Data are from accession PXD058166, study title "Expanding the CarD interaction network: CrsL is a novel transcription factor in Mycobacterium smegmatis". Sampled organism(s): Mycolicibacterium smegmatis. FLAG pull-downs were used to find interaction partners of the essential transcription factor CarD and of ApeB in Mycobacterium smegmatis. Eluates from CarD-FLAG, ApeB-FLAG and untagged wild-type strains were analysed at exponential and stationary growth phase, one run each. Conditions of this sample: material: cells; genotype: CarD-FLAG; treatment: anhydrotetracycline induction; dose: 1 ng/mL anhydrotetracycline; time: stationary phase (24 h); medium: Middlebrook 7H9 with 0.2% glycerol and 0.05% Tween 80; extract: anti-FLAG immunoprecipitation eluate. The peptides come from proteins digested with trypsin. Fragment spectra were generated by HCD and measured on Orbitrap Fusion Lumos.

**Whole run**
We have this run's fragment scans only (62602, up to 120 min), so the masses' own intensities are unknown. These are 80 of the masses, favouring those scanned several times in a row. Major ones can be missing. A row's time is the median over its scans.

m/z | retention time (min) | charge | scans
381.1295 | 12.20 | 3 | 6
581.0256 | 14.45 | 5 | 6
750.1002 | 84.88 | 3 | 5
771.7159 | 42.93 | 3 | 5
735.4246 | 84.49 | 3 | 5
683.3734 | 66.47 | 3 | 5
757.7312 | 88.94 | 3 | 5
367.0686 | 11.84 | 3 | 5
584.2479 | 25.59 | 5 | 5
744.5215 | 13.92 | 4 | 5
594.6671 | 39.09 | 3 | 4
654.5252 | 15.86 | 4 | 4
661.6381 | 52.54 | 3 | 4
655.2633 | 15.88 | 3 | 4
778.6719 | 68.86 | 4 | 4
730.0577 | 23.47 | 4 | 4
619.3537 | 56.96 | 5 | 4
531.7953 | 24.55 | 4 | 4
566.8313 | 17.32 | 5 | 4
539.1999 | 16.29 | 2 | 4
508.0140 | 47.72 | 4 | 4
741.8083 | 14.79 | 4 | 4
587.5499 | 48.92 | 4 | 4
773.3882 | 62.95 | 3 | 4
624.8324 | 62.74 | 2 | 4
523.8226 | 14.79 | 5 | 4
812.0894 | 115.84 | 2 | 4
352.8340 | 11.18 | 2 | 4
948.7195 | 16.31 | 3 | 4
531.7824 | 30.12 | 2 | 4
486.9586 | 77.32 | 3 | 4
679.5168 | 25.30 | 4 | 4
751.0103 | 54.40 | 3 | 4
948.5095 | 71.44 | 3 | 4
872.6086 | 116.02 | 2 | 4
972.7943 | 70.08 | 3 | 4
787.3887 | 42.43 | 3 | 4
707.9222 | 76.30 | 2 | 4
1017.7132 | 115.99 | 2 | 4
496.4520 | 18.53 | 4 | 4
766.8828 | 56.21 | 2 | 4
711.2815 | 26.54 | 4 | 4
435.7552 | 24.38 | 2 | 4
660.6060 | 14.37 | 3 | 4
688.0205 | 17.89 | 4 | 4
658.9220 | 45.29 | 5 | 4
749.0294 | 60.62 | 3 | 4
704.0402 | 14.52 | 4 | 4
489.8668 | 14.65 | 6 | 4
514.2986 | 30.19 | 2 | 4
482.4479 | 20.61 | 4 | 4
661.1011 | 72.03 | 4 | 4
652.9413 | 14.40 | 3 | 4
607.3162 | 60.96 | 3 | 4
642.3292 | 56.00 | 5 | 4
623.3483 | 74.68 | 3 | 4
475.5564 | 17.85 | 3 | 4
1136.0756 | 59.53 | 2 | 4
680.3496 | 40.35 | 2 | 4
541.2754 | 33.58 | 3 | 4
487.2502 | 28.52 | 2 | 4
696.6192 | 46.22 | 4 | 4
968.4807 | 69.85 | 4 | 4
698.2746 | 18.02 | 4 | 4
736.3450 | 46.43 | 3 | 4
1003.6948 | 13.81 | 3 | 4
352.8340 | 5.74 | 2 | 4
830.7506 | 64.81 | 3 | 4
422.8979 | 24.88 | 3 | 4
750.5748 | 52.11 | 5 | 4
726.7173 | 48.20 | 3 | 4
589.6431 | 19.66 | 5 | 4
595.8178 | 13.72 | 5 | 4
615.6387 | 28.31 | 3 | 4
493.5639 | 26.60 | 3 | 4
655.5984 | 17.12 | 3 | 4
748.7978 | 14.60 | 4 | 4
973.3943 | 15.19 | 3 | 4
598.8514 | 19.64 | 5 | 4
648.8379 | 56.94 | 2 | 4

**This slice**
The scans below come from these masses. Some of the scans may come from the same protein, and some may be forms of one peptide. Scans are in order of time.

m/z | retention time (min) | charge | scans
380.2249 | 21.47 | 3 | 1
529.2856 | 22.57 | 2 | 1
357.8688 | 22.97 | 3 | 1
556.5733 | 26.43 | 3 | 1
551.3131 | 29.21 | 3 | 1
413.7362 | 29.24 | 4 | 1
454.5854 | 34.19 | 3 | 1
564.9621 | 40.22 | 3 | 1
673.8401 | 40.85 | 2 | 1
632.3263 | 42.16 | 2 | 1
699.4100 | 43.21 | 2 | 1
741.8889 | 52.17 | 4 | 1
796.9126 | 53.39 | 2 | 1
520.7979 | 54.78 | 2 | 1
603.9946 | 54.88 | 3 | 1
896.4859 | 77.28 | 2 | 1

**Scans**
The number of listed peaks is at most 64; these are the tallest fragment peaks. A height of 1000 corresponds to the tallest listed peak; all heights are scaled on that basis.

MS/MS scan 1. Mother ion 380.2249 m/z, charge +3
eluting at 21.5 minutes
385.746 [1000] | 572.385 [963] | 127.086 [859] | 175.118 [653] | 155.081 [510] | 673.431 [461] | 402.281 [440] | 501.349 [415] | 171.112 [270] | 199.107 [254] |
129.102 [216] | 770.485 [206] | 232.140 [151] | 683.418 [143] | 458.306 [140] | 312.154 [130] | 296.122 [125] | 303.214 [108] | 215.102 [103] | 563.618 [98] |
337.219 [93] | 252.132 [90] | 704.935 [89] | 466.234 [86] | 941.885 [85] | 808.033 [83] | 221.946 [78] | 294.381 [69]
Sequence: GPVDPTAVVKR [0.99]
Peak identities: 175.118 -> y_1; 303.214 -> y_2; 402.281 -> y_3; 501.349 -> y_4; 572.385 -> y_5; 673.431 -> y_6; 337.219 -> y_6++; 770.485 -> y_7; 385.746 -> y_7++; 155.081 -> b_2; 127.086 -> a_2; 171.112 -> int(AV); 199.107 -> int(PT); 215.102 -> int(VD); 312.154 -> int(PVD)

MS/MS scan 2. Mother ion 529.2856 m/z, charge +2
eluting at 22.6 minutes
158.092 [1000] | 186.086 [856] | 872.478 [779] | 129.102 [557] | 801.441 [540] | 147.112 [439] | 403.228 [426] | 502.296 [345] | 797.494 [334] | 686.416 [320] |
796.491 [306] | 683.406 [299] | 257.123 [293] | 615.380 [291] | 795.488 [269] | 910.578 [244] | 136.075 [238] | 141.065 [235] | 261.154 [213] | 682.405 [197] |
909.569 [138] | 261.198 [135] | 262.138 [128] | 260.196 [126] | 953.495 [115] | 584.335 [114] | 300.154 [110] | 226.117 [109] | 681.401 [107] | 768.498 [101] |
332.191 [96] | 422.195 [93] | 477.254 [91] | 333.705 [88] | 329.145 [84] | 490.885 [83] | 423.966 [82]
Sequence: NAADALVAANK [0.99]
Peak identities: 147.112 -> y_1; 261.154 -> y_2; 332.191 -> y_3; 403.228 -> y_4; 502.296 -> y_5; 615.380 -> y_6; 686.416 -> y_7; 801.441 -> y_8; 872.478 -> y_9; 186.086 -> b_2; 257.123 -> b_3; 129.102 -> y_1-H2O; 158.092 -> a_2; 300.154 -> int(DAL); 329.145 -> int(AADA)

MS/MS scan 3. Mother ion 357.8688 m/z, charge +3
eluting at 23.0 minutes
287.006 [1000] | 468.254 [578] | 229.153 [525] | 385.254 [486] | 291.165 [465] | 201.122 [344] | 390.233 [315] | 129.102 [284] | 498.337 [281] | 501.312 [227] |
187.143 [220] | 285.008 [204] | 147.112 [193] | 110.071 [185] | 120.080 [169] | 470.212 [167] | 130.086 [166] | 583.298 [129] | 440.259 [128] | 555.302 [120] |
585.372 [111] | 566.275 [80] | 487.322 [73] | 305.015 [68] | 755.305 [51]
Sequence: AGHFGLVVGSK [0.99]
Peak identities: 147.112 -> y_1; 291.165 -> y_3; 390.233 -> y_4; 470.212 -> b_5; 583.298 -> b_6; 129.102 -> y_1-H2O; 130.086 -> y_1-NH3; 555.302 -> a_6; 110.071 -> imm. H; 120.080 -> imm. F

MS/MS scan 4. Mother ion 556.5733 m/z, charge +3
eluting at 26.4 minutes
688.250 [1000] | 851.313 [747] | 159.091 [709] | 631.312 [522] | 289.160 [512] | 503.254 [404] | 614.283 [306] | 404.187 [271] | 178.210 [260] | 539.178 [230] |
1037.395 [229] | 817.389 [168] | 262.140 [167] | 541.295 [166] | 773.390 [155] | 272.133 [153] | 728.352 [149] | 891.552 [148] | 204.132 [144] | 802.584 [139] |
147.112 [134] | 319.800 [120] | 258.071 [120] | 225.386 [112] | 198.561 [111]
Sequence: RDEDGDYWQVDNR [0.99]
Peak identities: 289.160 -> y_2; 404.187 -> y_3; 503.254 -> y_4; 631.312 -> y_5; 817.389 -> y_6; 272.133 -> b_2; 688.250 -> b_6; 851.313 -> b_7; 1037.395 -> b_8; 614.283 -> y_5-NH3; 159.091 -> imm. W

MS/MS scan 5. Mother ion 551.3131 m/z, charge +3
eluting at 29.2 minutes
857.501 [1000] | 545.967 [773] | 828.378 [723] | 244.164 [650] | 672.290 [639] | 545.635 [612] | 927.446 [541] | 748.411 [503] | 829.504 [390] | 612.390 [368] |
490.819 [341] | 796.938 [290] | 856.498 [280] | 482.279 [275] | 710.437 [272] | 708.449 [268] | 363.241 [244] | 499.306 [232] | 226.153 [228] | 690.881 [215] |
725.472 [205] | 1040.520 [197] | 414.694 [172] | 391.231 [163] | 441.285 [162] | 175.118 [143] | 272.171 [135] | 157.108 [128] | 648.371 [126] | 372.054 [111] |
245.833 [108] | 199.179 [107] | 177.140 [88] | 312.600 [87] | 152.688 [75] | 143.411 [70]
Sequence: RAEADEVGVLLARPR [0.99]
Peak identities: 175.118 -> y_1; 272.171 -> y_2; 499.306 -> y_4; 612.390 -> y_5; 725.472 -> y_6; 363.241 -> y_6++; 441.285 -> y_8++; 490.819 -> y_9++; 648.371 -> y_12++; 748.411 -> y_14++; 672.290 -> b_6; 828.378 -> b_8; 414.694 -> b_8++; 927.446 -> b_9; 690.881 -> b_13++; 157.108 -> y_1-H2O; 482.279 -> y_4-NH3; 708.449 -> y_6-NH3; 545.635 -> parent-NH3+++; 545.967 -> parent-NH3+++ iso1

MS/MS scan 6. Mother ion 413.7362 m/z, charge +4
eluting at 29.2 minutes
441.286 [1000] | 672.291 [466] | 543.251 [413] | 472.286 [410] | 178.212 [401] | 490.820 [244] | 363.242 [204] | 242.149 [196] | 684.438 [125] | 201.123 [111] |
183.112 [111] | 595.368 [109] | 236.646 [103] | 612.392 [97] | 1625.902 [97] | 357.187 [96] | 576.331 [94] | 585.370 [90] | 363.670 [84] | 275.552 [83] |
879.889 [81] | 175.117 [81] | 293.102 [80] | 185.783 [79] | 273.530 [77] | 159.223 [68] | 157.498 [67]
Same neutral mass as scan 5, in a different charge state and at about the same time. Shared peaks include scan 5's b_6, y_1, y_5, y_6++, y_8++ and y_9++.
Sequence: RAEADEVGVLLARPR [0.99]
Peak identities: 175.117 -> y_1; 612.392 -> y_5; 363.242 -> y_6++; 441.286 -> y_8++; 490.820 -> y_9++; 357.187 -> b_3; 543.251 -> b_5; 672.291 -> b_6; 595.368 -> y_5-NH3

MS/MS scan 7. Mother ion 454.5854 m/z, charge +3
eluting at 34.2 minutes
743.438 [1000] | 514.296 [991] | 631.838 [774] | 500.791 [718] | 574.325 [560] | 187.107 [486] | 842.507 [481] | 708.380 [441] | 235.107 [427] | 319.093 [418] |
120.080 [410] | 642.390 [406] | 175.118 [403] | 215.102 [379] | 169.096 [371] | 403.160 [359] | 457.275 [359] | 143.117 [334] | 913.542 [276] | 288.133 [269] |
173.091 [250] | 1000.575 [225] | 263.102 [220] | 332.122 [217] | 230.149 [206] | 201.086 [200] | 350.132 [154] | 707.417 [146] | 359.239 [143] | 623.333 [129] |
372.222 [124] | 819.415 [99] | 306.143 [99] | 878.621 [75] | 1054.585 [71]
Sequence: VDFSAVTKPIER [0.99]
Peak identities: 175.118 -> y_1; 514.296 -> y_4; 642.390 -> y_5; 743.438 -> y_6; 372.222 -> y_6++; 842.507 -> y_7; 913.542 -> y_8; 457.275 -> y_8++; 1000.575 -> y_9; 500.791 -> y_9++; 574.325 -> y_10++; 631.838 -> y_11++; 215.102 -> b_2; 187.107 -> a_2; 230.149 -> int(TK); 235.107 -> int(FS); 263.102 -> int(DF); 288.133 -> int(FSA-H2O); 306.143 -> int(FSA); 332.122 -> int(DFS-H2O); 350.132 -> int(DFS); 120.080 -> imm. F

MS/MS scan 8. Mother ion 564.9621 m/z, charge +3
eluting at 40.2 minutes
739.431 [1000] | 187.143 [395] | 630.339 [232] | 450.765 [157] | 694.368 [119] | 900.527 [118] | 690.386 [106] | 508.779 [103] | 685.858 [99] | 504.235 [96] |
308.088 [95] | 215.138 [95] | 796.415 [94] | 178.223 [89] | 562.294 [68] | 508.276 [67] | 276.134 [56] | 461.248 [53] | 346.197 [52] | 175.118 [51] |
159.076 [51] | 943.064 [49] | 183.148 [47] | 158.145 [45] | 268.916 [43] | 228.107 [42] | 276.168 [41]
Sequence: TGFQMLDPIKTAQSR [0.99]
Peak identities: 175.118 -> y_1; 461.248 -> y_4; 562.294 -> y_5; 690.386 -> y_6; 900.527 -> y_8; 450.765 -> y_8++; 508.276 -> y_9++; 630.339 -> y_11++; 694.368 -> y_12++; 796.415 -> y_14++; 159.076 -> b_2; 685.858 -> y_12-NH3++

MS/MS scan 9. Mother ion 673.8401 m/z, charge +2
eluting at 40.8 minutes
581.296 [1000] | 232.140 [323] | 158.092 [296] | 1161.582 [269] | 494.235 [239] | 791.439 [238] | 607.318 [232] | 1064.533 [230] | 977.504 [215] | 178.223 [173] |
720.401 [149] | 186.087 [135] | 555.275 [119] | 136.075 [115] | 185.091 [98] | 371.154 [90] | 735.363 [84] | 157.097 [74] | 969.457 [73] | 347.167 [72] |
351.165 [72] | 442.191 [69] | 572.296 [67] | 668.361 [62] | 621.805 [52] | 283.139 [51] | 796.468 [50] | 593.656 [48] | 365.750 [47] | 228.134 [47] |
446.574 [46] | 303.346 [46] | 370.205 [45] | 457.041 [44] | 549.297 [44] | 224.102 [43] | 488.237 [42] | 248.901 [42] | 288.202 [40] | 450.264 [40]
Sequence: NAPSGEALLFDGR [0.99]
Peak identities: 232.140 -> y_2; 347.167 -> y_3; 494.235 -> y_4; 607.318 -> y_5; 720.401 -> y_6; 791.439 -> y_7; 977.504 -> y_9; 1064.533 -> y_10; 1161.582 -> y_11; 581.296 -> y_11++; 186.087 -> b_2; 283.139 -> b_3; 572.296 -> y_11-H2O++; 158.092 -> a_2; 157.097 -> int(PS-CO); 185.091 -> int(PS); 371.154 -> int(PSGE); 442.191 -> int(PSGEA); 555.275 -> int(PSGEAL)

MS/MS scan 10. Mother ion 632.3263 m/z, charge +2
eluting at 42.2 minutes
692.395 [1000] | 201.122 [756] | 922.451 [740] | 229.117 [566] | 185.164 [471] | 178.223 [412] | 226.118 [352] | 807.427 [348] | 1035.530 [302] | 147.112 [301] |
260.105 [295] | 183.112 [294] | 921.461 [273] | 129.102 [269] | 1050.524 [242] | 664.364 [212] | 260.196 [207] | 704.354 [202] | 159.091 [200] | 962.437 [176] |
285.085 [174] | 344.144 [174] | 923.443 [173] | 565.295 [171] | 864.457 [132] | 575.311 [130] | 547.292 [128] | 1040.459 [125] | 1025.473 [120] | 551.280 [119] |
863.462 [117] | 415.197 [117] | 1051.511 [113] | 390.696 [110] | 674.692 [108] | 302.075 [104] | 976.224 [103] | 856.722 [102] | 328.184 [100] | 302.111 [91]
Sequence: EVIDDPSFTLK [0.99]
Peak identities: 147.112 -> y_1; 260.196 -> y_2; 692.395 -> y_6; 807.427 -> y_7; 922.451 -> y_8; 1035.530 -> y_9; 229.117 -> b_2; 129.102 -> y_1-H2O; 201.122 -> a_2; 328.184 -> int(VID); 344.144 -> int(IDD)

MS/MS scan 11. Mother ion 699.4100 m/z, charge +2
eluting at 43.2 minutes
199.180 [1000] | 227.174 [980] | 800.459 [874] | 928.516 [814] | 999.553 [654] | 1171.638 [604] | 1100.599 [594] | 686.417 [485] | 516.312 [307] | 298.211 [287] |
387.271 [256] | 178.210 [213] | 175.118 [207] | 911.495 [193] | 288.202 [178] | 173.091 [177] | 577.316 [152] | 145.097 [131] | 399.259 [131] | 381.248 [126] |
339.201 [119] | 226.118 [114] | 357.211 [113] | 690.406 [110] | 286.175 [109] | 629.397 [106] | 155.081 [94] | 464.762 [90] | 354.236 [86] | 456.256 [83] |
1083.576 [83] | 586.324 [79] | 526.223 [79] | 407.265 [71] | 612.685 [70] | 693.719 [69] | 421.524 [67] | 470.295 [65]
Sequence: LLATAQNGLEVLR [0.99]
Peak identities: 175.118 -> y_1; 288.202 -> y_2; 387.271 -> y_3; 516.312 -> y_4; 629.397 -> y_5; 686.417 -> y_6; 800.459 -> y_7; 928.516 -> y_8; 464.762 -> y_8++; 999.553 -> y_9; 1100.599 -> y_10; 1171.638 -> y_11; 586.324 -> y_11++; 227.174 -> b_2; 298.211 -> b_3; 399.259 -> b_4; 470.295 -> b_5; 911.495 -> y_8-NH3; 1083.576 -> y_10-NH3; 577.316 -> y_11-H2O++; 381.248 -> b_4-H2O; 199.180 -> a_2; 690.406 -> parent-H2O++; 145.097 -> int(AT-CO); 155.081 -> int(AT-H2O); 173.091 -> int(AT); 286.175 -> int(LAT); 357.211 -> int(LATA)

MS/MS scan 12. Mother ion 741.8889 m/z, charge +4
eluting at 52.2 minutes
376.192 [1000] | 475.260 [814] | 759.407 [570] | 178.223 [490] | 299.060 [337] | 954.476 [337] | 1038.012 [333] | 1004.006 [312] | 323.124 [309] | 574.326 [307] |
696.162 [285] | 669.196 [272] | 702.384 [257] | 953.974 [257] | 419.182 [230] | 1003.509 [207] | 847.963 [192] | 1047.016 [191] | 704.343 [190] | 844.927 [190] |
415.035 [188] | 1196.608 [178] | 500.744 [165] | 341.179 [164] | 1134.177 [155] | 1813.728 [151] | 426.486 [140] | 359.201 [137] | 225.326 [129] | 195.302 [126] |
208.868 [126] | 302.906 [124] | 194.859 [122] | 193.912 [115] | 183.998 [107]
Sequence: ADTVYC(cam)LTPLHHQSGLLVSLGGAVVGGSR [0.90]
Peak identities: 376.192 -> y_4; 475.260 -> y_5; 574.326 -> y_6; 702.384 -> y_8; 759.407 -> y_9; 953.974 -> b_17++; 1003.509 -> b_18++; 1047.016 -> b_19++; 1038.012 -> b_19-H2O++; 954.476 -> b_17++ iso1; 1004.006 -> b_18++ iso1

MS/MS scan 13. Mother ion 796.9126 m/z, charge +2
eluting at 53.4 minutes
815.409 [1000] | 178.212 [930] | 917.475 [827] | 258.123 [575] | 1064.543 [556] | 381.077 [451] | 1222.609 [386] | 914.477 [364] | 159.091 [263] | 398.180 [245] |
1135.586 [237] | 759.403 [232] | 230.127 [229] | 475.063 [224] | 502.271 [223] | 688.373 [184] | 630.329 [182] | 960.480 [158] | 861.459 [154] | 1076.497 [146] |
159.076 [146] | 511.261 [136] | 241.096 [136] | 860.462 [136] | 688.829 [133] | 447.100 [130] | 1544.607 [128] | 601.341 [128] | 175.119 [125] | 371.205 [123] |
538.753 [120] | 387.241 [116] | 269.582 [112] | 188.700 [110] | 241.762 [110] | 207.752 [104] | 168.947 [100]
Sequence: WALSAFGTASAANLGR [0.99]
Peak identities: 175.119 -> y_1; 601.341 -> y_6; 688.373 -> y_7; 759.403 -> y_8; 860.462 -> y_9; 917.475 -> y_10; 1064.543 -> y_11; 1135.586 -> y_12; 1222.609 -> y_13; 258.123 -> b_2; 371.205 -> b_3; 511.261 -> b_5-H2O; 230.127 -> a_2; 159.076 -> int(SA); 159.091 -> imm. W

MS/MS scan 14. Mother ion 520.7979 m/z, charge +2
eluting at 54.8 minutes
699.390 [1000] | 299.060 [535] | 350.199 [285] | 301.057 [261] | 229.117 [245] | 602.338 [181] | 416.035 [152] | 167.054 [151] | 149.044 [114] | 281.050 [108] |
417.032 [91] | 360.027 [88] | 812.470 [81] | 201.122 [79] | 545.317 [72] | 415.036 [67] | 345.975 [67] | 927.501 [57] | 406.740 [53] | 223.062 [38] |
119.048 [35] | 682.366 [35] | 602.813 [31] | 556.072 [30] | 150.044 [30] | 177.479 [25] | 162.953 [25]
Sequence: IDIPGWLAR [0.99]
Peak identities: 545.317 -> y_4; 602.338 -> y_5; 699.390 -> y_6; 350.199 -> y_6++; 812.470 -> y_7; 406.740 -> y_7++; 927.501 -> y_8; 229.117 -> b_2; 201.122 -> a_2

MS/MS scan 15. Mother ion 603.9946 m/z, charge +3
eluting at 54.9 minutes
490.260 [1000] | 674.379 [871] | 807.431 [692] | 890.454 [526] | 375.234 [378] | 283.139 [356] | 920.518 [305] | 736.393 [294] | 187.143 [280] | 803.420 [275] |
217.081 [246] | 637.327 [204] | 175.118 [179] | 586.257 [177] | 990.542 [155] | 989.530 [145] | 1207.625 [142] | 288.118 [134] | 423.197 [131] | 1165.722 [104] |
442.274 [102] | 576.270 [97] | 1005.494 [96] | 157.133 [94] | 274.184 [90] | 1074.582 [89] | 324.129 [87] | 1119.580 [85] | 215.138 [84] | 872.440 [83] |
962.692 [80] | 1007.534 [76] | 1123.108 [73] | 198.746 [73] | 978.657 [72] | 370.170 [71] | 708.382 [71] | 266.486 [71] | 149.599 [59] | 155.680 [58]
Sequence: TLADHVVALSEAIDTVR [0.99]
Peak identities: 175.118 -> y_1; 274.184 -> y_2; 375.234 -> y_3; 490.260 -> y_4; 674.379 -> y_6; 803.420 -> y_7; 890.454 -> y_8; 1074.582 -> y_10; 215.138 -> b_2; 637.327 -> b_6; 736.393 -> b_7; 807.431 -> b_8; 920.518 -> b_9; 1207.625 -> b_12; 872.440 -> y_8-H2O; 989.530 -> b_10-H2O; 187.143 -> a_2; 217.081 -> int(SE); 288.118 -> int(SEA); 324.129 -> int(ADH); 423.197 -> int(ADHV); 990.542 -> b_10-H2O iso1

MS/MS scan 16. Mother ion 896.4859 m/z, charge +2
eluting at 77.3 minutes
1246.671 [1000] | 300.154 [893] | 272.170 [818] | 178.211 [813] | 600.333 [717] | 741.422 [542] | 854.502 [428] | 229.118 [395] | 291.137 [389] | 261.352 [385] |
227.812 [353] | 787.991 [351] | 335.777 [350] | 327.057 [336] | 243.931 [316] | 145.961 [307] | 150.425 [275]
Sequence: DLAFVGFSTIGGELIPR [0.90]
Peak identities: 272.170 -> y_2; 741.422 -> y_7; 854.502 -> y_8; 1246.671 -> y_12; 229.118 -> b_2; 300.154 -> b_3

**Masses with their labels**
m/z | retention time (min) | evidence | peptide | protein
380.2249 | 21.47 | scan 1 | GPVDPTAVVKR | Long-chain acyl-CoA synthase (I7G3K0)
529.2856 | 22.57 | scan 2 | NAADALVAANK | Long-chain acyl-CoA synthase (I7G3K0)
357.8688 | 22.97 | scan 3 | AGHFGLVVGSK | Long-chain acyl-CoA synthase (I7G3K0)
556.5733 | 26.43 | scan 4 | RDEDGDYWQVDNR | Long-chain acyl-CoA synthase (I7G3K0)
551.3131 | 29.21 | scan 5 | RAEADEVGVLLARPR | Long-chain acyl-CoA synthase (I7G3K0)
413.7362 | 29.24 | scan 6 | RAEADEVGVLLARPR | Long-chain acyl-CoA synthase (I7G3K0)
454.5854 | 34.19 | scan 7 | VDFSAVTKPIER | Long-chain acyl-CoA synthase (I7G3K0)
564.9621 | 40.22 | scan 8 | TGFQMLDPIKTAQSR | Long-chain acyl-CoA synthase (I7G3K0)
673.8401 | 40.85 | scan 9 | NAPSGEALLFDGR | Long-chain acyl-CoA synthase (I7G3K0)
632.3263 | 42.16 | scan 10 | EVIDDPSFTLK | Long-chain acyl-CoA synthase (I7G3K0)
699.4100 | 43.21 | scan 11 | LLATAQNGLEVLR | Long-chain acyl-CoA synthase (I7G3K0)
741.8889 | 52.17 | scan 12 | ADTVYC(cam)LTPLHHQSGLLVSLGGAVVGGSR | Long-chain acyl-CoA synthase (I7G3K0)
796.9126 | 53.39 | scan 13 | WALSAFGTASAANLGR | Long-chain acyl-CoA synthase (I7G3K0)
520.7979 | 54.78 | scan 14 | IDIPGWLAR | Long-chain acyl-CoA synthase (I7G3K0)
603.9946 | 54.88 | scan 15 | TLADHVVALSEAIDTVR | Long-chain acyl-CoA synthase (I7G3K0)
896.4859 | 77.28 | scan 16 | DLAFVGFSTIGGELIPR | Long-chain acyl-CoA synthase (I7G3K0)

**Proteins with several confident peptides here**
- Scans 1, 2, 3, 4, 5, 6, 7, 8, 9, 10, 11, 12, 13, 14, 15 and 16: 15 peptides of Long-chain acyl-CoA synthase (MSMEI_3678, I7G3K0). These scans cover residues 2-26, 119-135, 206-229, 334-344, 408-418, 458-470, 606-622, 629-673, 706-716, 802-827 and 845-857 of its 998 residues.